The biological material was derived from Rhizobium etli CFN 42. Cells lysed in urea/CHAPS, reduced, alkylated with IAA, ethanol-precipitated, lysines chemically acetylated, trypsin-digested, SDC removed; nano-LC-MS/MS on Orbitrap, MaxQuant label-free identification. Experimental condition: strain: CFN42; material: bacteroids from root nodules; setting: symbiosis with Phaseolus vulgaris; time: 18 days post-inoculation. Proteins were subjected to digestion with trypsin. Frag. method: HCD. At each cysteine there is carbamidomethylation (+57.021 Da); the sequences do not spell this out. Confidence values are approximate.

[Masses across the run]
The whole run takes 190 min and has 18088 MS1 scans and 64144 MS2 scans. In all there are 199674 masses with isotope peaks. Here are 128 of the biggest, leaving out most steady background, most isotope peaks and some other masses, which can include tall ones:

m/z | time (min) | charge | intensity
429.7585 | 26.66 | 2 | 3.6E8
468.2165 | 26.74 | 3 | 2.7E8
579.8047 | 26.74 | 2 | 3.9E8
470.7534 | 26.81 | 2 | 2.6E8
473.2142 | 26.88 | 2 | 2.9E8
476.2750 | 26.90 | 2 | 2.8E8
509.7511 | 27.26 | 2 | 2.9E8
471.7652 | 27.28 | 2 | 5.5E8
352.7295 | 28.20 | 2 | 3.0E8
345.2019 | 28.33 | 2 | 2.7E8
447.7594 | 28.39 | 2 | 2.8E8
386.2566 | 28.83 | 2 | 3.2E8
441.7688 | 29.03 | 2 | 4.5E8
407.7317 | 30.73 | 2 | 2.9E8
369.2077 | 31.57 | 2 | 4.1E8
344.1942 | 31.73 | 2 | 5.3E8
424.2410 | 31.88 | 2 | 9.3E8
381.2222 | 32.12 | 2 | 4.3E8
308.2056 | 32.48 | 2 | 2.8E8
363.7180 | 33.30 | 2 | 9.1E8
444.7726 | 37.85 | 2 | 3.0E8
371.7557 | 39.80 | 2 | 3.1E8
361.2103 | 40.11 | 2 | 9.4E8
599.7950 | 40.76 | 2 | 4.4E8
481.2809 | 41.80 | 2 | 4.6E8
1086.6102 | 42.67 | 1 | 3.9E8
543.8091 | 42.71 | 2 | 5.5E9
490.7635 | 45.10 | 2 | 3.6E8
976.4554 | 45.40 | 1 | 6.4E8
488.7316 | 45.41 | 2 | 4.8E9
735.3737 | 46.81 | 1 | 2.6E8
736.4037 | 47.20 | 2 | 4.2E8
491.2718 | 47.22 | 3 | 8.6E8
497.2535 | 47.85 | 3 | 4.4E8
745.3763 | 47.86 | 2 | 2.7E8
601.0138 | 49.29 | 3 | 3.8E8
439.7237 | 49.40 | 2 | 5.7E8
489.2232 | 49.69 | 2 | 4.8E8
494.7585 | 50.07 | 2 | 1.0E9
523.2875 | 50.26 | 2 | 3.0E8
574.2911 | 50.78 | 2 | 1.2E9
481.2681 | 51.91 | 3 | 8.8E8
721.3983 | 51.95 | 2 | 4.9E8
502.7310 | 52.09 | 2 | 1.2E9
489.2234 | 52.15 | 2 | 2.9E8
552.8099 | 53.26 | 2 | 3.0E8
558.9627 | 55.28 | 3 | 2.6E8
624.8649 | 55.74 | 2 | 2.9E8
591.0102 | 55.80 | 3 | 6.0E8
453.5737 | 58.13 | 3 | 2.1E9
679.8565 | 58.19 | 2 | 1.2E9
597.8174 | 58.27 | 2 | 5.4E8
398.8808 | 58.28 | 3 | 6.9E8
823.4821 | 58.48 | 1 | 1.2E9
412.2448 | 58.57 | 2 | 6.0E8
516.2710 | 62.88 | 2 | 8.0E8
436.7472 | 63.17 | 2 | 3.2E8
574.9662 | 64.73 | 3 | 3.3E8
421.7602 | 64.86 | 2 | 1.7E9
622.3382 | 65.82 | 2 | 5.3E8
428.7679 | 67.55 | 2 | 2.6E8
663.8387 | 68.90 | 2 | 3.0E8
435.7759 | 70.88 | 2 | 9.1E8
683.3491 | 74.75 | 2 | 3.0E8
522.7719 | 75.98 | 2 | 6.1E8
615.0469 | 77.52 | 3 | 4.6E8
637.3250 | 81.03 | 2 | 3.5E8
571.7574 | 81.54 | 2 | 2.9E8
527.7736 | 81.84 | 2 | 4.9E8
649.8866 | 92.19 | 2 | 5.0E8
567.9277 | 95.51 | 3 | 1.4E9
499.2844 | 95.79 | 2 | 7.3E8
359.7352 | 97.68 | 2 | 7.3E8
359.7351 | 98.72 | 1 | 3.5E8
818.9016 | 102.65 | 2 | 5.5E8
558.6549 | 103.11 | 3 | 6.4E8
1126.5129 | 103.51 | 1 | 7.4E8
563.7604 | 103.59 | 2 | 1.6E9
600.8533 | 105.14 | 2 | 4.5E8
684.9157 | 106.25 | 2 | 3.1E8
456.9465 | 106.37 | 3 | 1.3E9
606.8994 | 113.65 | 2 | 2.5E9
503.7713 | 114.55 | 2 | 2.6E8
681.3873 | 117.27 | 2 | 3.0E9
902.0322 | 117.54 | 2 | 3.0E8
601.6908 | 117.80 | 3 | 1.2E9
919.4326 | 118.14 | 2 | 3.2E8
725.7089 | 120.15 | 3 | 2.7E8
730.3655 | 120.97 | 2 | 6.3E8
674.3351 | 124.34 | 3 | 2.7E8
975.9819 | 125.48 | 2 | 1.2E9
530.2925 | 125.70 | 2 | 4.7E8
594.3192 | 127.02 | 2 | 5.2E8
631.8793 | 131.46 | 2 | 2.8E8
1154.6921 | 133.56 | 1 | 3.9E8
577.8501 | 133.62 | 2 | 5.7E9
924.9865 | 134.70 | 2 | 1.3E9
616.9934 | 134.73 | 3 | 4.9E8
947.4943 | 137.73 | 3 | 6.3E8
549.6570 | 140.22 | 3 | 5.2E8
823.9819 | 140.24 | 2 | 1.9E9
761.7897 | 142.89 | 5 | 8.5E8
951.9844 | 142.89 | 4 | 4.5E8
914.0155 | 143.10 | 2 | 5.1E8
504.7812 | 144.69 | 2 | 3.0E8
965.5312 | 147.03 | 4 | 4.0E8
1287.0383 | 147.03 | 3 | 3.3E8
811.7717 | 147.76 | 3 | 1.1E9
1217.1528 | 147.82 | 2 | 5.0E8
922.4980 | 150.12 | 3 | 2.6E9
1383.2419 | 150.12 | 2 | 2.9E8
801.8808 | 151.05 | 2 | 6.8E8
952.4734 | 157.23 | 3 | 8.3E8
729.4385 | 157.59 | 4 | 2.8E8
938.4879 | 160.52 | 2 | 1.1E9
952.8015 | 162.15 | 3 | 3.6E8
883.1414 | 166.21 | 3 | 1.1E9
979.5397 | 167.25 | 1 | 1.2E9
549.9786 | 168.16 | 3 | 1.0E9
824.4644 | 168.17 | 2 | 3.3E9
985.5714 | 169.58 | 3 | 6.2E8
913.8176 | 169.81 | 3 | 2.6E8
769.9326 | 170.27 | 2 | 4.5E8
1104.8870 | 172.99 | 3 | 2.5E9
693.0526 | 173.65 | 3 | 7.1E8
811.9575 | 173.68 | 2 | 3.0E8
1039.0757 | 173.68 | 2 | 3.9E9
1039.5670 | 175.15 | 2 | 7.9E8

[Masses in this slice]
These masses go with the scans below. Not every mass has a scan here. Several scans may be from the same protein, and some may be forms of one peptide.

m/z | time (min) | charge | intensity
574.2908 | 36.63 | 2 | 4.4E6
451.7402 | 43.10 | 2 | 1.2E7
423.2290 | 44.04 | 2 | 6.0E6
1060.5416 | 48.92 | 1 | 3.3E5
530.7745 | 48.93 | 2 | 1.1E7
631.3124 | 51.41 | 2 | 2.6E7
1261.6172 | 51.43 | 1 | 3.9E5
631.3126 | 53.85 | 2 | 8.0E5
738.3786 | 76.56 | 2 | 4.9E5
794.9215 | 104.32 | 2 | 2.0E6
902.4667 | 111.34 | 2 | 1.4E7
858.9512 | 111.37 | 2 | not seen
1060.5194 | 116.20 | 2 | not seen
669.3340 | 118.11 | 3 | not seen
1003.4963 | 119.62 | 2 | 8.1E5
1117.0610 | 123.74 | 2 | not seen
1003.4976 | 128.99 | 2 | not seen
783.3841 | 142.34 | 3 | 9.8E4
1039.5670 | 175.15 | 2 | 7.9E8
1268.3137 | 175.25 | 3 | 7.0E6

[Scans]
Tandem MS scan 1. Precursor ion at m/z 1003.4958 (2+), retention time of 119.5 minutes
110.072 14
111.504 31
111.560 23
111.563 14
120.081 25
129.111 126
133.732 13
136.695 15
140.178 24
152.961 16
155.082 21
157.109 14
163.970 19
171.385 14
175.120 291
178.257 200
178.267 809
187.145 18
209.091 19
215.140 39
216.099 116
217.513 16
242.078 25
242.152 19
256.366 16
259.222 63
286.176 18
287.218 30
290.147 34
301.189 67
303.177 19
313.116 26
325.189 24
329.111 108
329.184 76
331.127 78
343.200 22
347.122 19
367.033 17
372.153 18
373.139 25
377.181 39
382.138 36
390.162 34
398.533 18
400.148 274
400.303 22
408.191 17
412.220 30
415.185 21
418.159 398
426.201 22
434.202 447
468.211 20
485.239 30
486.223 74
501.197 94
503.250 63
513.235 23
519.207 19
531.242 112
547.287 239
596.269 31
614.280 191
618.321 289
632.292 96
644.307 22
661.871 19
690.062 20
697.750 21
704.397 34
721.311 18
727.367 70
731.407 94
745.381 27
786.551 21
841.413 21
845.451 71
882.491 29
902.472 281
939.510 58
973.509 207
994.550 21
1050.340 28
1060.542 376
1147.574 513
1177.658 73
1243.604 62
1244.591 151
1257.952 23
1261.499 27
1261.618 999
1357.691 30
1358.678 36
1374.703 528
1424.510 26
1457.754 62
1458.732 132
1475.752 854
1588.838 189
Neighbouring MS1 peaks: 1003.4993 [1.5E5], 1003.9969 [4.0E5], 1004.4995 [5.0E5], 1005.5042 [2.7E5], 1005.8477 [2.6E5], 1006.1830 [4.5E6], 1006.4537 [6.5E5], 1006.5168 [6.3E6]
Fragment assignments: 1261.618 [y13+]; 1475.752 [y15+]; 1374.703 [y14+]; 1147.574 [y12+]; 434.202 [y4+]; 418.159 [b5+]; 1060.542 [y11+]; 175.120 [y1+]; 618.321 [y6+]; 902.472 [y9+]; 400.148 [b5-H2O+]; 547.287 [y5+]; 973.509 [y10+]; 614.280 [b7-H2O+]; 1588.838 [y16+]; 1244.591 [y13-NH3+]; 1458.732 [y15-NH3+]; 216.099 [internal-SGA]; 531.242 [b6+]; 329.111 [b4-H2O+]; 632.292 [b7+]; 731.407 [y7+]; 331.127 [internal-DSGA]; 329.184 [internal-TLN]; 845.451 [y8+]; 727.367 [b8-H2O+]; 503.250 [a6+]; 1243.604 [y13-H2O+]; 377.181 [y3+]; 215.140 [internal-IT]; 290.147 [y2+]; 390.162 [a5+]; 745.381 [b8+]; 513.235 [b6-H2O+]; 343.200 [internal-GAIT]; 841.413 [b9-H2O+]; 347.122 [b4+]; 242.152 [internal-GAI]; 286.176 [internal-AIT]; 187.145 [internal-IT-CO]; 157.109 [y1-H2O+]
Peptide call: SDSGAITLNSSAGNLAIGSDR, probability 0.99
From: Hypothetical conserved protein (RHE_PA00136, Q2K2M2)

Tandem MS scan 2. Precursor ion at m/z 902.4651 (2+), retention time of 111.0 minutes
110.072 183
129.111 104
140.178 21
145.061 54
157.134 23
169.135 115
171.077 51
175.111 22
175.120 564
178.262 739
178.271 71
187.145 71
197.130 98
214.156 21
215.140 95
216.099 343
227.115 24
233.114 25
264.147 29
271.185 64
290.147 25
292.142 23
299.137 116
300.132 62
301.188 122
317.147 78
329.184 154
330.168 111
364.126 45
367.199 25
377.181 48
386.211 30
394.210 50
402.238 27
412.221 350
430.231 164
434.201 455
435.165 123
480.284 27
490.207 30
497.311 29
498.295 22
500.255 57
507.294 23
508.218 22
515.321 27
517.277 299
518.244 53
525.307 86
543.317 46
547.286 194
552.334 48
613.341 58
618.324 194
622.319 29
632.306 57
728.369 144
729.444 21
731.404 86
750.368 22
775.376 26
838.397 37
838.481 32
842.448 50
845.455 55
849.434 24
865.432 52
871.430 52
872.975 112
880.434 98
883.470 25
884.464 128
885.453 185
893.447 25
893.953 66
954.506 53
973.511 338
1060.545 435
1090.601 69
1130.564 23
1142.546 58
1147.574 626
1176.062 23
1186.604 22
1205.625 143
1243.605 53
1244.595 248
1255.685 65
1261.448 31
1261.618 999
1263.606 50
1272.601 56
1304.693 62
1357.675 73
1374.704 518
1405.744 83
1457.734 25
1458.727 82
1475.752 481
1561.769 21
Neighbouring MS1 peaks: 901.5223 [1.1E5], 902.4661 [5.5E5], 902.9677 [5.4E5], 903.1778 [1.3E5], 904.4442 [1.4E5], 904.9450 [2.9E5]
Compared with scan 1, the neutral mass is about 202.06 Da lighter. Shared peaks include scan 1's y7+, y8+, y10+, y11+, y12+, y13+, y14+ and y15+. Moved by the same mass: scan 1's b4+ to 145.061 (b2+ here), b5+ to 216.099 (b3+ here), b6+ to 329.184 (b4+ here), b7+ to 430.231 (b5+ here), b8+ to 543.317 (b6+ here).
Fragment assignments: 1261.618 [y13+]; 1147.574 [y12+]; 175.120 [y1+]; 1374.704 [y14+]; 1475.752 [y15+]; 434.201 [y4+]; 1060.545 [y11+]; 412.221 [b5-H2O+]; 216.099 [b3+]; 973.511 [y10+]; 1244.595 [y13-NH3+]; 547.286 [y5+]; 618.324 [y6+]; 885.453 [y9-NH3+]; 430.231 [b5+]; 329.184 [b4+]; 301.188 [a4+]; 197.130 [internal-IT-H2O]; 215.140 [internal-IT]; 525.307 [b6-H2O+]; 731.404 [y7+]; 1458.727 [y15-NH3+]; 1357.675 [y14-NH3+]; 187.145 [internal-IT-CO]; 893.953 [precursor-NH3++]; 845.455 [y8+]; 145.061 [b2+]; 1243.605 [y13-H2O+]; 377.181 [y3+]; 543.317 [b6+]; 402.238 [a5+]; 515.321 [a6+]; 1457.734 [y15-H2O+]; 290.147 [y2+]; 1186.604 [b13+]
Peptide call: SGAITLNSSAGNLAIGSDR, probability 0.99
From: Hypothetical conserved protein (RHE_PA00136, Q2K2M2)

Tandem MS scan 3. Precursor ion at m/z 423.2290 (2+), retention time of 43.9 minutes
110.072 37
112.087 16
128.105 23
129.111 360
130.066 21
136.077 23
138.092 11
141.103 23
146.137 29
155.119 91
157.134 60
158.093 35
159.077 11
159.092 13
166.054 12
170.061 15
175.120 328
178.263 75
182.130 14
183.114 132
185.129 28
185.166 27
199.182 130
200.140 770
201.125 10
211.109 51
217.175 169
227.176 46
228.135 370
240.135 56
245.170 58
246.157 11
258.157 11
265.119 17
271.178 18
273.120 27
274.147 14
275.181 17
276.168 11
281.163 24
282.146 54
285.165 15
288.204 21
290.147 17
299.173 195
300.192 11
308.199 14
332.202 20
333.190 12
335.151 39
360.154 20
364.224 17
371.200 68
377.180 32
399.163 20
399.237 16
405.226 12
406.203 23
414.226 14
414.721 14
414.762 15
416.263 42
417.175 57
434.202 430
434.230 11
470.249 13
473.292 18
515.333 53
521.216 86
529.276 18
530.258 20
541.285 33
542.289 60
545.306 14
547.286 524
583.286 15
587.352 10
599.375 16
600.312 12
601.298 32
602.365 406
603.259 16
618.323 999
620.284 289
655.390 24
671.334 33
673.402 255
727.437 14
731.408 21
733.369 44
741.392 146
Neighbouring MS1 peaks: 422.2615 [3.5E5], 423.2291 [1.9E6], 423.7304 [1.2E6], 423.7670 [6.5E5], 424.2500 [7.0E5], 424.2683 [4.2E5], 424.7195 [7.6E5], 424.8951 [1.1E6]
Against scan 2, the neutral mass is about 958.47 Da lighter. The peaks in common include that scan's y1+, y2+, y3+, y4+, y5+, y6+ and y7+. Moved by the same mass: that scan's b13+ to 228.135 (b2+ here).
Fragment assignments: 618.323 [y6+]; 200.140 [a2+]; 547.286 [y5+]; 434.202 [y4+]; 228.135 [b2+]; 175.120 [y1+]; 299.173 [b3+]; 157.134 [internal-LA-CO]; 417.175 [y4-NH3+]; 282.146 [b3-NH3+]; 211.109 [b2-NH3+]; 158.093 [y1-NH3+]; 671.334 [b7+]; 377.180 [y3+]; 601.298 [y6-NH3+]; 185.129 [internal-LA]; 273.120 [y2-NH3+]; 281.163 [b3-H2O+]; 731.408 [y7+]; 360.154 [y3-NH3+]; 530.258 [y5-NH3+]; 529.276 [y5-H2O+]; 271.178 [a3+]; 290.147 [y2+]; 112.087 [immonium R-NH3]; 274.147 [y5++]; 414.226 [precursor-H2O++]; 600.312 [y6-H2O+]
Peptide call: NLAIGSDR, probability 0.99
From: Hypothetical conserved protein (RHE_PA00136, Q2K2M2)

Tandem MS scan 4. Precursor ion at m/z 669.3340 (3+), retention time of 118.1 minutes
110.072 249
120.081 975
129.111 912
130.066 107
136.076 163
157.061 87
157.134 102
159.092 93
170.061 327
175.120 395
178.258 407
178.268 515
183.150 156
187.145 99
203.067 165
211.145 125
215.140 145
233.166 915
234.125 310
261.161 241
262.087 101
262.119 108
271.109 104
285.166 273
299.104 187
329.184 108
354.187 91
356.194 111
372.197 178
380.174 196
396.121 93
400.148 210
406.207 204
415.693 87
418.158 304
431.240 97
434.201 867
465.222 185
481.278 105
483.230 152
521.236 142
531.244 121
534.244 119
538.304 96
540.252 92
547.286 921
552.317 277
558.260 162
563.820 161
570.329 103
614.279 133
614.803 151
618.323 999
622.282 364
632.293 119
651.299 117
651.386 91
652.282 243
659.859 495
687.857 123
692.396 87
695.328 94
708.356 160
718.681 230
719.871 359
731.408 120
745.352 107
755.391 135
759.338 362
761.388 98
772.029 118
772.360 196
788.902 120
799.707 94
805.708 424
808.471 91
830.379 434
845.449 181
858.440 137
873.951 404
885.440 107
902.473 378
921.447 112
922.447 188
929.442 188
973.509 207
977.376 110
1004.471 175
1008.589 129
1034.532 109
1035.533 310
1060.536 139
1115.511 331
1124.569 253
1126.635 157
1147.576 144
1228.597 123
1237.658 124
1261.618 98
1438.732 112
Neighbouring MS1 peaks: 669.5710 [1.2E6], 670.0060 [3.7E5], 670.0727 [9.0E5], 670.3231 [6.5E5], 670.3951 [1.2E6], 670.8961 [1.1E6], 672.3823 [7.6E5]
The same neutral mass as scan 1, at another charge. Shared peaks include that scan's y6+, y7+, y8+, y9+, y10+, y11+, y12+ and y13+.
Fragment assignments: 618.323 [y6+]; 547.286 [y5+]; 434.201 [y4+]; 175.120 [y1+]; 902.473 [y9+]; 418.158 [b5+]; 400.148 [b5-H2O+]; 973.509 [y10+]; 845.449 [y8+]; 203.067 [b2+]; 1147.576 [y12+]; 1060.536 [y11+]; 614.279 [b7-H2O+]; 687.857 [y14++]; 531.244 [b6+]; 731.408 [y7+]; 632.293 [b7+]; 356.194 [internal-AGNL]; 329.184 [internal-TLN]; 885.440 [y9-NH3+]; 1261.618 [y13+]
Peptide call: SDSGAITLNSSAGNLAIGSDR, probability 0.99
From: Hypothetical conserved protein (RHE_PA00136, Q2K2M2)

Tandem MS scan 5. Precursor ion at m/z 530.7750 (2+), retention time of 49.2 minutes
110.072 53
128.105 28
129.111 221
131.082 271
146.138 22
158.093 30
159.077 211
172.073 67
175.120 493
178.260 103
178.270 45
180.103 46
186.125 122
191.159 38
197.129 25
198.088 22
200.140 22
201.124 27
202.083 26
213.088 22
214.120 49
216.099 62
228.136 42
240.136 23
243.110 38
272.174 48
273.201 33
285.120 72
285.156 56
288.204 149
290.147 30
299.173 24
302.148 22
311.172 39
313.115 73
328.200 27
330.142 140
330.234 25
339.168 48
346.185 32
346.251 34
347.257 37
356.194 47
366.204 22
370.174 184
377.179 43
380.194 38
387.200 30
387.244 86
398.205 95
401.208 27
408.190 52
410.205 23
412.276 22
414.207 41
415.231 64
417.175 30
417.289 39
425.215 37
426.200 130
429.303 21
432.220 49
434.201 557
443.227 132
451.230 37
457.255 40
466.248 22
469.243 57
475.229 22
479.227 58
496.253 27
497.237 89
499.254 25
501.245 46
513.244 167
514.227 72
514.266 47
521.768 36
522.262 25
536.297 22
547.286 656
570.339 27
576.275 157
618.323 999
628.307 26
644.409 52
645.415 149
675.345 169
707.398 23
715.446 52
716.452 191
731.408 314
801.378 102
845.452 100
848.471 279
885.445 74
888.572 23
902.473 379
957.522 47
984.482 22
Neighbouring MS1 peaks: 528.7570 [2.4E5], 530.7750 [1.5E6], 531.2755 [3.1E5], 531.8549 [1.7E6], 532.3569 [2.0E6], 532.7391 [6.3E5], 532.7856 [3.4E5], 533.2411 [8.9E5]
Against scan 3, the neutral mass is about 215.09 Da heavier. The peaks in common include scan 3's y1+, y2+, y3+, y4+, y5+, y6+ and y7+. Moved by the same mass: that scan's b2+ to 443.227 (b5+ here), b3+ to 514.266 (b6+ here).
Fragment assignments: 618.323 [y6+]; 547.286 [y5+]; 434.201 [y4+]; 175.120 [y1+]; 902.473 [y9+]; 731.408 [y7+]; 131.082 [a2+]; 159.077 [b2+]; 330.142 [b4+]; 443.227 [b5+]; 426.200 [b5-NH3+]; 845.452 [y8+]; 497.237 [b6-NH3+]; 885.445 [y9-NH3+]; 313.115 [b4-NH3+]; 172.073 [internal-GN]; 415.231 [a5+]; 216.099 [b3+]; 285.156 [internal-GNL]; 514.266 [b6+]; 356.194 [internal-AGNL]; 377.179 [y3+]; 228.136 [internal-NL]; 243.110 [internal-AGN]; 425.215 [b5-H2O+]; 521.768 [precursor-H2O++]; 290.147 [y2+]; 417.175 [y4-NH3+]; 158.093 [y1-NH3+]; 496.253 [b6-H2O+]; 522.262 [precursor-NH3++]; 299.173 [internal-NLA]; 302.148 [a4+]; 200.140 [internal-NL-CO]; 198.088 [b3-H2O+]; 366.204 [y7++]
Peptide call: SAGNLAIGSDR, probability 0.99
From: Hypothetical conserved protein (RHE_PA00136, Q2K2M2)

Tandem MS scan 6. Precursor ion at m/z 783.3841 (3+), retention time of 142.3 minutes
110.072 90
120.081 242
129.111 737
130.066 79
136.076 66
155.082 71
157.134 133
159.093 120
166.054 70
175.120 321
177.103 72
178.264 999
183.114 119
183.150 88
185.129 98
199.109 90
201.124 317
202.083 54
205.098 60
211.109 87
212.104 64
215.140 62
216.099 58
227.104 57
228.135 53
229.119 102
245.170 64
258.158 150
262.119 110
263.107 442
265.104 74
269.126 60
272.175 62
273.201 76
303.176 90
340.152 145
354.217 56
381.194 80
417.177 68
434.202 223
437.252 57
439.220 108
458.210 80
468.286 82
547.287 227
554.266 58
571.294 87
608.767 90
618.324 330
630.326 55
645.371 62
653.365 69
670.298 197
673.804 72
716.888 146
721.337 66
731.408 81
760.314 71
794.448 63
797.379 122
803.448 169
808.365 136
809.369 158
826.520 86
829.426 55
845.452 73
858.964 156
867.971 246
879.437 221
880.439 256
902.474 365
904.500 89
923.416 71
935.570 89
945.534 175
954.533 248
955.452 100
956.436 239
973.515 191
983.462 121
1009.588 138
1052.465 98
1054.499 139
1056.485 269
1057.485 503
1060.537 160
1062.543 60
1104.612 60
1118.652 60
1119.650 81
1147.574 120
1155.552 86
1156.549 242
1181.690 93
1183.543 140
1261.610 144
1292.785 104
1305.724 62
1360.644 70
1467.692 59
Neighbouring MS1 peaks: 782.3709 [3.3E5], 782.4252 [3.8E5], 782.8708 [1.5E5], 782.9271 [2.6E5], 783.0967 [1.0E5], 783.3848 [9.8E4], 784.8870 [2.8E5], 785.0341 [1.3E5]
Compared with scan 4, this peptide measures about 342.15 Da heavier. The peaks in common include that scan's y6+, y7+, y8+, y9+, y10+, y11+, y12+ and y13+. Shifted by that mass: scan 4's b5+ to 760.314 (b8+ here).
Fragment assignments: 902.474 [y9+]; 618.324 [y6+]; 175.120 [y1+]; 201.124 [a2+]; 956.436 [b10-H2O+]; 547.287 [y5+]; 434.202 [y4+]; 973.515 [y10+]; 1060.537 [y11+]; 1261.610 [y13+]; 1147.574 [y12+]; 229.119 [b2+]; 211.109 [b2-H2O+]; 731.408 [y7+]; 845.452 [y8+]; 760.314 [b8+]; 417.177 [y4-NH3+]; 216.099 [internal-SGA]
Peptide call: DLNSDSGAITLNSSAGNLAIGSDR, probability 0.99
From: Hypothetical conserved protein (RHE_PA00136, Q2K2M2)

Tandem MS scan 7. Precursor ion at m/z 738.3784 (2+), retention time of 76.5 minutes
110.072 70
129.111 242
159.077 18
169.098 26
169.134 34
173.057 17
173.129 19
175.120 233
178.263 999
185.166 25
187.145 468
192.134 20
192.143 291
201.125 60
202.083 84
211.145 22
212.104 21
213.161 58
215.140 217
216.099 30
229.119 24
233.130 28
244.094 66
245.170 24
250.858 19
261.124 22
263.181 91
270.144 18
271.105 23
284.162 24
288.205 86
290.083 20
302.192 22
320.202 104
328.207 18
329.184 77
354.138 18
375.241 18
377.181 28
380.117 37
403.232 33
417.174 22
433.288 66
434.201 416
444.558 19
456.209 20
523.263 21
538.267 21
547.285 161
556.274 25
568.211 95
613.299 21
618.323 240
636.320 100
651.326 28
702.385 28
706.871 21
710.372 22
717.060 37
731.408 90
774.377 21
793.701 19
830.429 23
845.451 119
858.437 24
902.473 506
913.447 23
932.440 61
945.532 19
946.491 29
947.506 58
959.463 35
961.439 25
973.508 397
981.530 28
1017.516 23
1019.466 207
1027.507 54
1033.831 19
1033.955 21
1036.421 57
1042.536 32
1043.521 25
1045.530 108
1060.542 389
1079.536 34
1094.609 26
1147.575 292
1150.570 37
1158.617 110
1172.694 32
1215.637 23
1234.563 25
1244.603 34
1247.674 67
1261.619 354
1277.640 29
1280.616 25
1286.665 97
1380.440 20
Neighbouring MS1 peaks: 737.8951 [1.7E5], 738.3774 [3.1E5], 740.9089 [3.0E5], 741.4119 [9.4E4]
Relative to scan 2, the neutral mass is about 328.17 Da lighter. The peaks in common include that scan's y5+, y6+, y7+, y8+, y10+, y11+, y12+ and y13+. Shifted by that mass: that scan's b6+ to 215.140 (b2+ here), b13+ to 858.437 (b9+ here).
Fragment assignments: 902.473 [y9+]; 187.145 [a2+]; 434.201 [y4+]; 973.508 [y10+]; 1060.542 [y11+]; 1261.619 [y13+]; 1147.575 [y12+]; 618.323 [y6+]; 175.120 [y1+]; 215.140 [b2+]; 547.285 [y5+]; 845.451 [y8+]; 731.408 [y7+]; 202.083 [internal-NS]; 329.184 [b3+]; 1244.603 [y13-NH3+]; 216.099 [internal-SAG]; 377.181 [y3+]; 556.274 [b6-H2O+]; 1043.521 [y11-NH3+]; 858.437 [b9+]; 417.174 [y4-NH3+]; 613.299 [b7-H2O+]; 159.077 [internal-SA]
Peptide call: TLNSSAGNLAIGSDR, probability 0.99
From: Hypothetical conserved protein (RHE_PA00136, Q2K2M2)

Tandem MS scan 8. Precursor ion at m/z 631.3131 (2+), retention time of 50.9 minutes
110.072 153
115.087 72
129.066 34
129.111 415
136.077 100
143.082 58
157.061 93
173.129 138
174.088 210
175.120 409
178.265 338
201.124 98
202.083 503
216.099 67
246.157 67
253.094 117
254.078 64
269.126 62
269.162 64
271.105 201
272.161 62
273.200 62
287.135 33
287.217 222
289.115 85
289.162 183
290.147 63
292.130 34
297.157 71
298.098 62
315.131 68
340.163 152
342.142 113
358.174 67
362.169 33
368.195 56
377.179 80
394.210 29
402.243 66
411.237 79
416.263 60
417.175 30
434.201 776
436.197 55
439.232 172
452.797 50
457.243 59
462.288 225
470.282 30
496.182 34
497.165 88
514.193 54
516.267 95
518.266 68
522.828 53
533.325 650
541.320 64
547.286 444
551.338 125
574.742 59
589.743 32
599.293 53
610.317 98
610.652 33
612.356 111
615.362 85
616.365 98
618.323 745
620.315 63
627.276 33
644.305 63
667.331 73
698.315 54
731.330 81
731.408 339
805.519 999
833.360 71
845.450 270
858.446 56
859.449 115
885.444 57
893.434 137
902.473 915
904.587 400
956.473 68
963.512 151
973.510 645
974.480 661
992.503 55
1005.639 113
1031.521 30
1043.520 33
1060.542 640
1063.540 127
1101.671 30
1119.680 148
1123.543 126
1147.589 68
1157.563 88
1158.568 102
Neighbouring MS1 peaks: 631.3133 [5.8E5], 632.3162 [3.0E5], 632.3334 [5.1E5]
Against scan 5, this peptide measures about 201.08 Da heavier. Recurring here: scan 5's y2+, y3+, y4+, y5+, y6+, y7+, y8+ and y9+. Moved by the same mass: scan 5's b3+ to 417.175 (b5+ here), b5+ to 644.305 (b7+ here).
Fragment assignments: 902.473 [y9+]; 434.201 [y4+]; 618.323 [y6+]; 973.510 [y10+]; 1060.542 [y11+]; 202.083 [b2+]; 547.286 [y5+]; 175.120 [y1+]; 731.408 [y7+]; 845.450 [y8+]; 174.088 [a2+]; 271.105 [b3-H2O+]; 342.142 [b4-H2O+]; 289.115 [b3+]; 377.179 [y3+]; 216.099 [internal-SAG]; 644.305 [b7+]; 290.147 [y2+]; 885.444 [b10+]; 514.193 [b6-NH3+]; 698.315 [b8-NH3+]; 129.066 [internal-AG]; 1043.520 [y11-NH3+]; 627.276 [b7-NH3+]; 417.175 [b5+]
Peptide call: NSSAGNLAIGSDR, probability 0.99
From: Hypothetical conserved protein (RHE_PA00136, Q2K2M2)

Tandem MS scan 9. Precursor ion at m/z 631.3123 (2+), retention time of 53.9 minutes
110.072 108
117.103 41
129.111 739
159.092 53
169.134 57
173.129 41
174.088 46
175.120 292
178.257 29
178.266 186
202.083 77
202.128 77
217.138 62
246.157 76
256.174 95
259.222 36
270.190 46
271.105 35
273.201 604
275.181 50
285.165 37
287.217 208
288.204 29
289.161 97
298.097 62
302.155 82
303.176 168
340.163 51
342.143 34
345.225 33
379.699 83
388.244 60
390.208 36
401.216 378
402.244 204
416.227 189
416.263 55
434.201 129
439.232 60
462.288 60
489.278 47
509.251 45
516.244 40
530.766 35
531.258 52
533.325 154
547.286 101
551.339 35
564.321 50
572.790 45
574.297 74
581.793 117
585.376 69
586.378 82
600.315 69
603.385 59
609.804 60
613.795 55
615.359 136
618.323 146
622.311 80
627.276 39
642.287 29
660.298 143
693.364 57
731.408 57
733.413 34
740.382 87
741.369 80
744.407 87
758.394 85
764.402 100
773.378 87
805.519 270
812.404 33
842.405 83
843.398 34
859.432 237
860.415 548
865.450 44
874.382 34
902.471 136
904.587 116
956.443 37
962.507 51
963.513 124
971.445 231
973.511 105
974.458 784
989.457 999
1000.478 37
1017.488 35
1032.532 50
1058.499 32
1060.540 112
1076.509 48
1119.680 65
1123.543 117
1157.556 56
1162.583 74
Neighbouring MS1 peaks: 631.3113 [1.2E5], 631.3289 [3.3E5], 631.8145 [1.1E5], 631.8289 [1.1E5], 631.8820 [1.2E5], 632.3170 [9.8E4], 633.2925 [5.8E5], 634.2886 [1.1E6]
Same precursor as scan 8, but 3 min later. The peaks in common include that scan's y1+, y4+, y5+, y6+, y7+, y9+, y10+ and y11+.
Fragment assignments: 175.120 [y1+]; 618.323 [y6+]; 902.471 [y9+]; 434.201 [y4+]; 1060.540 [y11+]; 973.511 [y10+]; 547.286 [y5+]; 622.311 [precursor-H2O++]; 202.083 [b2+]; 574.297 [y12++]; 600.315 [y6-H2O+]; 731.408 [y7+]; 174.088 [a2+]; 627.276 [b7-NH3+]; 271.105 [b3-H2O+]; 342.143 [b4-H2O+]
Peptide call: NSSAGNLAIGSDR, probability 0.90
From: Hypothetical conserved protein (RHE_PA00136, Q2K2M2)

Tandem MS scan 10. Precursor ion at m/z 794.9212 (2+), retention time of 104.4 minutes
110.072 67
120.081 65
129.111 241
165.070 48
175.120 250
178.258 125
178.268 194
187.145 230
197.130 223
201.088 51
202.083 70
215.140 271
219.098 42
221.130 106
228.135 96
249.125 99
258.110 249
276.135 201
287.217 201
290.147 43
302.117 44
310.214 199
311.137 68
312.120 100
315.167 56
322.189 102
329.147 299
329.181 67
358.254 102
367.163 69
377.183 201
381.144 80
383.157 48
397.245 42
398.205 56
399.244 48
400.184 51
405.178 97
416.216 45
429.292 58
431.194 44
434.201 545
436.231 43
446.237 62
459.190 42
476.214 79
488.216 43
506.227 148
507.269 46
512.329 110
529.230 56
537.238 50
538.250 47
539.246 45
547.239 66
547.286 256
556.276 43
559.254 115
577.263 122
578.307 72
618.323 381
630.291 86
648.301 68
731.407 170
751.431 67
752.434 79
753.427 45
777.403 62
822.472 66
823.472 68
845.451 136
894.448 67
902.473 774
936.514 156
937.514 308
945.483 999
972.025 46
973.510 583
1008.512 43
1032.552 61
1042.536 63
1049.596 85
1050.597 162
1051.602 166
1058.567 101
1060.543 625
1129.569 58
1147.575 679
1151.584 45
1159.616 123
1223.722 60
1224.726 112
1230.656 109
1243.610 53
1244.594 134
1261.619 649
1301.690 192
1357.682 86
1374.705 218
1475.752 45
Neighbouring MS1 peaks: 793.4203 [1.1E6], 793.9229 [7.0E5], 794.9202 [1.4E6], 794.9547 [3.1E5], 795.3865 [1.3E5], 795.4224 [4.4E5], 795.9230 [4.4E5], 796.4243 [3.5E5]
Against scan 7, this peptide measures about 113.09 Da heavier. Shared peaks include that scan's y6+, y7+, y8+, y9+, y10+, y11+, y12+ and y13+.
Fragment assignments: 902.473 [y9+]; 1147.575 [y12+]; 1261.619 [y13+]; 1060.543 [y11+]; 973.510 [y10+]; 434.201 [y4+]; 618.323 [y6+]; 215.140 [b2+]; 547.286 [y5+]; 175.120 [y1+]; 187.145 [a2+]; 197.130 [b2-H2O+]; 1374.705 [y14+]; 377.183 [y3+]; 310.214 [b3-H2O+]; 731.407 [y7+]; 845.451 [y8+]; 1244.594 [y13-NH3+]; 228.135 [internal-LN]; 1357.682 [y14-NH3+]; 202.083 [internal-NS]; 329.181 [internal-TLN]; 1129.569 [y12-H2O+]; 315.167 [internal-LNS]; 1243.610 [y13-H2O+]; 1475.752 [y15+]; 416.216 [internal-TLNS]; 290.147 [y2+]
Peptide call: ITLNSSAGNLAIGSDR, probability 0.99
From: Hypothetical conserved protein (RHE_PA00136, Q2K2M2)

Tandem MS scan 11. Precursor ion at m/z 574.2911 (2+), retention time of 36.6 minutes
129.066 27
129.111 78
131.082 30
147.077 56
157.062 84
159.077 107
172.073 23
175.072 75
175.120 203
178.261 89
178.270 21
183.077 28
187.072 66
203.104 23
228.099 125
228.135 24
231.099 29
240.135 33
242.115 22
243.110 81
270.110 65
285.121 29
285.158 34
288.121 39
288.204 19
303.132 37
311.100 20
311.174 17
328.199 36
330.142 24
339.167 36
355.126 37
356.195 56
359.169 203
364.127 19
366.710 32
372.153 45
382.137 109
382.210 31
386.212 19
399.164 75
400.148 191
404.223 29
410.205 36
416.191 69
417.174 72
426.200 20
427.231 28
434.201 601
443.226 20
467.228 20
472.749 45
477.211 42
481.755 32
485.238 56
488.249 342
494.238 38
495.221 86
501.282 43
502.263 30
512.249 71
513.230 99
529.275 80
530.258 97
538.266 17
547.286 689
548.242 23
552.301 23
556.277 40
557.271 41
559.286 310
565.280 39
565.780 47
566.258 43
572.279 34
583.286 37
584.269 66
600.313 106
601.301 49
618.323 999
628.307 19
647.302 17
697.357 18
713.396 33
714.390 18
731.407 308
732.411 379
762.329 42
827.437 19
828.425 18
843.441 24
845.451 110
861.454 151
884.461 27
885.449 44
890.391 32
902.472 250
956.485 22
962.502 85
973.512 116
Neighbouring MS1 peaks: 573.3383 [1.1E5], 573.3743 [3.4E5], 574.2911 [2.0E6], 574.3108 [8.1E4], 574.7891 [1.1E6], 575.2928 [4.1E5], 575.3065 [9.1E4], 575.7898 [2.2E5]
Against scan 5, this peptide measures about 87.03 Da heavier. The peaks in common include scan 5's y1+, y4+, y5+, y6+, y7+, y8+ and y9+. Moved by the same mass: that scan's b3+ to 303.132 (b4+ here), b4+ to 417.174 (b5+ here), b5+ to 530.258 (b6+ here), b6+ to 601.301 (b7+ here).
Fragment assignments: 618.323 [y6+]; 547.286 [y5+]; 434.201 [y4+]; 731.407 [y7+]; 902.472 [y9+]; 359.169 [y3-H2O+]; 175.120 [y1+]; 400.148 [b5-NH3+]; 228.099 [b3-H2O+]; 973.512 [y10+]; 845.451 [y8+]; 159.077 [internal-SA]; 600.313 [y6-H2O+]; 513.230 [b6-NH3+]; 530.258 [b6+]; 157.062 [b2-H2O+]; 243.110 [internal-AGN]; 529.275 [y5-H2O+]; 175.072 [b2+]; 399.164 [b5-H2O+]; 417.174 [b5+]; 512.249 [b6-H2O+]; 416.191 [y4-H2O+]; 584.269 [b7-NH3+]; 356.195 [internal-AGNL]; 147.077 [a2+]; 601.301 [b7+]; 565.780 [precursor-NH3++]; 885.449 [y9-NH3+]; 303.132 [b4+]; 583.286 [b7-H2O+]; 285.158 [internal-GNL]; 713.396 [y7-H2O+]; 131.082 [internal-SA-CO]; 502.263 [a6+]; 285.121 [b4-H2O+]; 884.461 [y9-H2O+]; 129.066 [internal-AG]; 330.142 [internal-SAGN]; 228.135 [internal-NL]; 172.073 [internal-GN]; 956.485 [y10-NH3+]; 443.226 [y9-NH3++]; 827.437 [y8-H2O+]; 697.357 [b8-NH3+]; 828.425 [y8-NH3+]
Peptide call: SSAGNLAIGSDR, probability 0.99
From: Hypothetical conserved protein (RHE_PA00136, Q2K2M2)

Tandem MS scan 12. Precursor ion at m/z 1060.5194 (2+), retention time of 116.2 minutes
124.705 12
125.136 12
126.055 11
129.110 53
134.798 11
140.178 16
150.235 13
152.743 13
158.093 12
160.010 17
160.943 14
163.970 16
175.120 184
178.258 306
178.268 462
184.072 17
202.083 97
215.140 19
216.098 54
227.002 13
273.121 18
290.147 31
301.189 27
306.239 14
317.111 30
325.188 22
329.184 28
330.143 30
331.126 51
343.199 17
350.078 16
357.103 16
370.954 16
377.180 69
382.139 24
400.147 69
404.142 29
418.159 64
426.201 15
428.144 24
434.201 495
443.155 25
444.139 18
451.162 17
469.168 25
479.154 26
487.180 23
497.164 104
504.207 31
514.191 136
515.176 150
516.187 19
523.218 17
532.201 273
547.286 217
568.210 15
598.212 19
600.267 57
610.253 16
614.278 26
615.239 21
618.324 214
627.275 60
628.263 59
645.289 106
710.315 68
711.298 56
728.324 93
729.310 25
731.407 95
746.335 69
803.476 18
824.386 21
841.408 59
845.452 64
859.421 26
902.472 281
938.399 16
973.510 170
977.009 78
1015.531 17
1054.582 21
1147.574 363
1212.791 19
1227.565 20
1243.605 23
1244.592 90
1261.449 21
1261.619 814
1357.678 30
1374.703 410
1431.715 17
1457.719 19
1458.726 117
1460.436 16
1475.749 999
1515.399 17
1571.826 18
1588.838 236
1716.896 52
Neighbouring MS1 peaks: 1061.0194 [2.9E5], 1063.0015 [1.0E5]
Compared with scan 4, the neutral mass is about 114.04 Da heavier. The peaks in common include that scan's y5+, y6+, y7+, y8+, y9+, y10+, y12+ and y13+. Shifted by that mass: scan 4's b2+ to 317.111 (b3+ here), b5+ to 532.201 (b6+ here), b6+ to 645.289 (b7+ here), b7+ to 746.335 (b8+ here).
Fragment assignments: 1475.749 [y15+]; 1261.619 [y13+]; 434.201 [y4+]; 1374.703 [y14+]; 1147.574 [y12+]; 902.472 [y9+]; 532.201 [b6+]; 1588.838 [y16+]; 547.286 [y5+]; 618.324 [y6+]; 175.120 [y1+]; 973.510 [y10+]; 515.176 [b6-NH3+]; 514.191 [b6-H2O+]; 1458.726 [y15-NH3+]; 645.289 [b7+]; 202.083 [b2+]; 731.407 [y7+]; 728.324 [b8-H2O+]; 1244.592 [y13-NH3+]; 377.180 [y3+]; 746.335 [b8+]; 845.452 [y8+]; 627.275 [b7-H2O+]; 628.263 [b7-NH3+]; 841.408 [b9-H2O+]; 216.098 [internal-SGA]; 1716.896 [y18+]; 331.126 [internal-DSGA]; 290.147 [y2+]; 504.207 [a6+]; 1357.678 [y14-NH3+]; 317.111 [b3+]; 330.143 [internal-SAGN]; 404.142 [b4+]; 329.184 [internal-TLN]; 859.421 [b9+]; 443.155 [b5-H2O+]; 729.310 [b8-NH3+]; 1243.605 [y13-H2O+]; 215.140 [internal-IT]; 273.121 [y2-NH3+]; 444.139 [b5-NH3+]; 343.199 [internal-GAIT]; 184.072 [b2-H2O+]; 158.093 [y1-NH3+]
Peptide call: NSDSGAITLNSSAGNLAIGSDR, probability 0.99
From: Hypothetical conserved protein (RHE_PA00136, Q2K2M2)

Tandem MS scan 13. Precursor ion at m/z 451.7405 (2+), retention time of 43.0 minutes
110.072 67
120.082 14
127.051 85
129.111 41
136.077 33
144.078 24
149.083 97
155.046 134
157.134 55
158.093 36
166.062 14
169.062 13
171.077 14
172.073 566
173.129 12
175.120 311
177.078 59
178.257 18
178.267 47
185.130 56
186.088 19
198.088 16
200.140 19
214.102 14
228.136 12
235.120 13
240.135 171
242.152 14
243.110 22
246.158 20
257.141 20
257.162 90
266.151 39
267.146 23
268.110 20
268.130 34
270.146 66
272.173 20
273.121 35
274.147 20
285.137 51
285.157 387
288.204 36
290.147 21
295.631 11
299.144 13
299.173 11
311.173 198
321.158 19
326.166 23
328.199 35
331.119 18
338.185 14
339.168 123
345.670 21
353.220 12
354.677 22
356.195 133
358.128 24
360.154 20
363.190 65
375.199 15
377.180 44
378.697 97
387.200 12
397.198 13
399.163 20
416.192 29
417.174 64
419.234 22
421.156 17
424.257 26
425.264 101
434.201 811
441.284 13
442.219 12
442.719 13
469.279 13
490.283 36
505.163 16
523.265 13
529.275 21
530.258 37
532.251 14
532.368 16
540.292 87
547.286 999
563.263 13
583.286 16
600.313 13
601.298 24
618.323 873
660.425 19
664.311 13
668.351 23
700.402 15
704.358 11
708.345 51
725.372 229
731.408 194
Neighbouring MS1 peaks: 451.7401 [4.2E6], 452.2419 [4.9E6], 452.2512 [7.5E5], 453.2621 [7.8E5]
Compared with scan 3, this peptide measures about 57.02 Da heavier. Recurring here: that scan's y1+, y2+, y3+, y4+, y5+, y5++, y6+ and y7+. Shifted by that mass: scan 3's b2+ to 285.157 (b3+ here), b3+ to 356.195 (b4+ here).
Fragment assignments: 547.286 [y5+]; 618.323 [y6+]; 434.201 [y4+]; 172.073 [b2+]; 285.157 [b3+]; 175.120 [y1+]; 731.408 [y7+]; 155.046 [b2-NH3+]; 356.195 [b4+]; 339.168 [b4-NH3+]; 257.162 [a3+]; 417.174 [y4-NH3+]; 185.130 [internal-LA]; 157.134 [internal-LA-CO]; 377.180 [y3+]; 530.258 [y5-NH3+]; 158.093 [y1-NH3+]; 328.199 [a4+]; 273.121 [y2-NH3+]; 268.130 [b3-NH3+]; 416.192 [y4-H2O+]; 144.078 [a2+]; 601.298 [y6-NH3+]; 267.146 [b3-H2O+]; 290.147 [y2+]; 529.275 [y5-H2O+]; 360.154 [y3-NH3+]; 274.147 [y5++]; 200.140 [internal-NL-CO]; 242.152 [internal-AIG]; 338.185 [b4-H2O+]; 469.279 [b5+]; 600.313 [y6-H2O+]; 441.284 [a5+]; 228.136 [internal-NL]; 299.173 [internal-NLA]
Peptide call: GNLAIGSDR, probability 0.99
From: Hypothetical conserved protein (RHE_PA00136, Q2K2M2)

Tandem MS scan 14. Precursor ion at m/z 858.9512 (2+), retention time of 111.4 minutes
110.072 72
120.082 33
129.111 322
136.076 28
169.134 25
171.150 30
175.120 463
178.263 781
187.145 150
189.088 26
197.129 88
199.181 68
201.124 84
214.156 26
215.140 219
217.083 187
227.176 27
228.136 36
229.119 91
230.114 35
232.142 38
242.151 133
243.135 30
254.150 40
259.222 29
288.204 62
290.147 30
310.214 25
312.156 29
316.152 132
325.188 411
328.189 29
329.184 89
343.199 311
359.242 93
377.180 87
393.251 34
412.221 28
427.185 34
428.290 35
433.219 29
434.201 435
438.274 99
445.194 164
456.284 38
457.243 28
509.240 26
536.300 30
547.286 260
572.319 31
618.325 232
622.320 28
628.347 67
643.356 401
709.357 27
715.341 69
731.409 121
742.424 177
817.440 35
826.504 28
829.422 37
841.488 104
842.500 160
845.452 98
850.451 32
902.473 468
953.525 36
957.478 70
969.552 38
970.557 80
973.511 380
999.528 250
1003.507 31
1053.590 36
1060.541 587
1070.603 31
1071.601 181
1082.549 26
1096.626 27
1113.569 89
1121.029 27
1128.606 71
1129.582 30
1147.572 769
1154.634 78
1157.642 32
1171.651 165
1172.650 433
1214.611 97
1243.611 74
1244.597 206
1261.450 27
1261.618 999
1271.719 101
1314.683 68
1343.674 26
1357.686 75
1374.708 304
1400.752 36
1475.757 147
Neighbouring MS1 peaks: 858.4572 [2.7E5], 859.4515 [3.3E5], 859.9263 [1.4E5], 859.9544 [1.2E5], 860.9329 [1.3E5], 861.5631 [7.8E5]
Against scan 2, this peptide measures about 87.03 Da lighter. The peaks in common include scan 2's y7+, y8+, y10+, y11+, y12+, y13+, y14+ and y15+. Moved by the same mass: that scan's b4+ to 242.151 (b3+ here), b5+ to 343.199 (b4+ here), b6+ to 456.284 (b5+ here).
Fragment assignments: 1261.618 [y13+]; 1147.572 [y12+]; 1060.541 [y11+]; 902.473 [y9+]; 175.120 [y1+]; 434.201 [y4+]; 325.188 [b4-H2O+]; 973.511 [y10+]; 343.199 [b4+]; 1374.708 [y14+]; 547.286 [y5+]; 618.325 [y6+]; 215.140 [internal-IT]; 1244.597 [y13-NH3+]; 187.145 [internal-IT-CO]; 1475.757 [y15+]; 242.151 [b3+]; 731.409 [y7+]; 438.274 [b5-H2O+]; 845.452 [y8+]; 329.184 [internal-TLN]; 197.129 [internal-IT-H2O]; 377.180 [y3+]; 1357.686 [y14-NH3+]; 1243.611 [y13-H2O+]; 456.284 [b5+]; 228.136 [internal-LN]; 428.290 [a5+]; 290.147 [y2+]; 214.156 [a3+]; 1082.549 [b12-NH3+]
Peptide call: GAITLNSSAGNLAIGSDR, probability 0.99
From: Hypothetical conserved protein (RHE_PA00136, Q2K2M2)

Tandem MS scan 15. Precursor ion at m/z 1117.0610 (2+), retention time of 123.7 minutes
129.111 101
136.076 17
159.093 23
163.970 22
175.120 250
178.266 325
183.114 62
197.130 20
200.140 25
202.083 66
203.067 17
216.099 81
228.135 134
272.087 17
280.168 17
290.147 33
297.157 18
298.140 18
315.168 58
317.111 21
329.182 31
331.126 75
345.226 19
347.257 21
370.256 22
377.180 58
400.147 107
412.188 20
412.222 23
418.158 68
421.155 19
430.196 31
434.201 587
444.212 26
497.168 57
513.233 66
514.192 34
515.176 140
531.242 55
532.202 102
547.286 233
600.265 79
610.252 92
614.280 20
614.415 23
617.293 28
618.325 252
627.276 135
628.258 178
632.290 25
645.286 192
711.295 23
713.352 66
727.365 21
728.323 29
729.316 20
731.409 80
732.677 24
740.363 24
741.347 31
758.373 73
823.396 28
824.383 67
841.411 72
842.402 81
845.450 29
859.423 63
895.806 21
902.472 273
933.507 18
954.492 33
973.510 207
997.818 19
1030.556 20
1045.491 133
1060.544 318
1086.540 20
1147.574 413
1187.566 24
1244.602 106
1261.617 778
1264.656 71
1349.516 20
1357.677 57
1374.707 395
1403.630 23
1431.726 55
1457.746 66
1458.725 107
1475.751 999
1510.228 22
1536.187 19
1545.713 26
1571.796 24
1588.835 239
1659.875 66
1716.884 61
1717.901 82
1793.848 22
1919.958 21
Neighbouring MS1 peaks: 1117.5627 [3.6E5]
Compared with scan 12, this peptide measures about 113.08 Da heavier. Recurring here: scan 12's y9+, y10+, y12+, y13+, y14+, y15+, y16+ and y18+. Shifted by that mass: that scan's b2+ to 315.168 (b3+ here), b3+ to 430.196 (b4+ here), b6+ to 645.286 (b7+ here), b7+ to 758.373 (b8+ here), b8+ to 859.423 (b9+ here).
Fragment assignments: 1475.751 [y15+]; 1261.617 [y13+]; 434.201 [y4+]; 1147.574 [y12+]; 1374.707 [y14+]; 1060.544 [y11+]; 902.472 [y9+]; 618.325 [y6+]; 175.120 [y1+]; 1588.835 [y16+]; 547.286 [y5+]; 973.510 [y10+]; 645.286 [b7+]; 628.258 [b7-NH3+]; 627.276 [b7-H2O+]; 228.135 [b2+]; 1458.725 [y15-NH3+]; 1244.602 [y13-NH3+]; 1717.901 [y18+ 13C]; 216.099 [internal-SGA]; 731.409 [y7+]; 331.126 [internal-DSGA]; 758.373 [b8+]; 841.411 [b9-H2O+]; 1659.875 [y17+]; 1457.746 [y15-H2O+]; 202.083 [internal-NS]; 859.423 [b9+]; 1716.884 [y18+]; 315.168 [b3+]; 377.180 [y3+]; 1357.677 [y14-NH3+]; 290.147 [y2+]; 954.492 [b10-H2O+]; 741.347 [b8-NH3+]; 430.196 [b4+]; 329.182 [internal-TLN]; 845.450 [y8+]; 617.293 [a7+]; 200.140 [a2+]; 740.363 [b8-H2O+]; 1571.796 [y16-NH3+]; 317.111 [internal-NSD]; 412.188 [b4-H2O+]; 1086.540 [b11+]; 298.140 [b3-NH3+]; 297.157 [b3-H2O+]; 203.067 [internal-SD]
Peptide call: LNSDSGAITLNSSAGNLAIGSDR, probability 0.99
From: Hypothetical conserved protein (RHE_PA00136, Q2K2M2)

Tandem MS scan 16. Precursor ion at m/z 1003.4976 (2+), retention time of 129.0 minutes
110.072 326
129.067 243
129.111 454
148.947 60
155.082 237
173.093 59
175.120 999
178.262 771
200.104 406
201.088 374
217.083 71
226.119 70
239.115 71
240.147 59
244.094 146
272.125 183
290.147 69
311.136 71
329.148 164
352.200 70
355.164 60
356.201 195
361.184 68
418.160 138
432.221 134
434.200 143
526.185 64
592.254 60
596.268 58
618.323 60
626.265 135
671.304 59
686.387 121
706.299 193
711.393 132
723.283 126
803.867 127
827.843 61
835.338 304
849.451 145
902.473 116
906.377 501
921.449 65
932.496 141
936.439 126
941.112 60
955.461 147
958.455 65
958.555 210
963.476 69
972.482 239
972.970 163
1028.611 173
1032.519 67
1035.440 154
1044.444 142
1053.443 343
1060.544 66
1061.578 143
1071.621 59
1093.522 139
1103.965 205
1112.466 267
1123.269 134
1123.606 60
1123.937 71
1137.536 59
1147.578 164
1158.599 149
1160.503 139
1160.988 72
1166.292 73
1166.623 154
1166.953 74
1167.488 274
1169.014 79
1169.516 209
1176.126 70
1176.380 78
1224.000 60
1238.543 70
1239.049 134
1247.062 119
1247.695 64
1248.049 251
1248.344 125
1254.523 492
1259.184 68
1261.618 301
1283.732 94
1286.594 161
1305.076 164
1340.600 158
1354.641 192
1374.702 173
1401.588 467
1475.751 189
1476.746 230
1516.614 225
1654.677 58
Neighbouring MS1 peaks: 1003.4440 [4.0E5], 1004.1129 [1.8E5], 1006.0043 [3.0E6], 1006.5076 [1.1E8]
The same neutral mass as scan 4, at another charge, but 11 min later. Shared peaks include scan 4's b5+, y1+, y4+, y6+, y9+, y11+, y12+ and y13+.
Fragment assignments: 175.120 [y1+]; 1261.618 [y13+]; 1476.746 [y15+ 13C]; 1475.751 [y15+]; 1374.702 [y14+]; 1147.578 [y12+]; 434.200 [y4+]; 418.160 [b5+]; 902.473 [y9+]; 290.147 [y2+]; 1060.544 [y11+]; 618.323 [y6+]
Peptide call: SDSGAITLNSSAGNLAIGSDR, probability 0.90
From: Hypothetical conserved protein (RHE_PA00136, Q2K2M2)

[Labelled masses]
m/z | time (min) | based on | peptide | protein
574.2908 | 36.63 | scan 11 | SSAGNLAIGSDR | Hypothetical conserved protein (Q2K2M2)
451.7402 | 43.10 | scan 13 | GNLAIGSDR | Hypothetical conserved protein (Q2K2M2)
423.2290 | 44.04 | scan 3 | NLAIGSDR | Hypothetical conserved protein (Q2K2M2)
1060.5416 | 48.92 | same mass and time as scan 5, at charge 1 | SAGNLAIGSDR | Hypothetical conserved protein (Q2K2M2)
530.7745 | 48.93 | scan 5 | SAGNLAIGSDR | Hypothetical conserved protein (Q2K2M2)
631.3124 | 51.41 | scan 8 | NSSAGNLAIGSDR | Hypothetical conserved protein (Q2K2M2)
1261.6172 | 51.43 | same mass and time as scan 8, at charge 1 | NSSAGNLAIGSDR | Hypothetical conserved protein (Q2K2M2)
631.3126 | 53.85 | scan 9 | NSSAGNLAIGSDR | Hypothetical conserved protein (Q2K2M2)
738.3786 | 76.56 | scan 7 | TLNSSAGNLAIGSDR | Hypothetical conserved protein (Q2K2M2)
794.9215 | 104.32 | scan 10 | ITLNSSAGNLAIGSDR | Hypothetical conserved protein (Q2K2M2)
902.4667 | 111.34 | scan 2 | SGAITLNSSAGNLAIGSDR | Hypothetical conserved protein (Q2K2M2)
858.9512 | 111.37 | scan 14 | GAITLNSSAGNLAIGSDR | Hypothetical conserved protein (Q2K2M2)
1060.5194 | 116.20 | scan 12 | NSDSGAITLNSSAGNLAIGSDR | Hypothetical conserved protein (Q2K2M2)
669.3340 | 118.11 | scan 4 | SDSGAITLNSSAGNLAIGSDR | Hypothetical conserved protein (Q2K2M2)
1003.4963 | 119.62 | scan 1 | SDSGAITLNSSAGNLAIGSDR | Hypothetical conserved protein (Q2K2M2)
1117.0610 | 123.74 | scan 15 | LNSDSGAITLNSSAGNLAIGSDR | Hypothetical conserved protein (Q2K2M2)
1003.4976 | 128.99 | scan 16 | SDSGAITLNSSAGNLAIGSDR | Hypothetical conserved protein (Q2K2M2)
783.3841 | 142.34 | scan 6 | DLNSDSGAITLNSSAGNLAIGSDR | Hypothetical conserved protein (Q2K2M2)
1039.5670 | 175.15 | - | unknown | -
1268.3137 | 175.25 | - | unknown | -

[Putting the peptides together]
- Scans 1, 2, 3, 4, 5, 6, 7, 8, 9, 10, 11, 12, 13, 14, 15 and 16: 13 peptides of Hypothetical conserved protein (RHE_PA00136, Q2K2M2). These scans cover residues 43-66 of its 150 residues.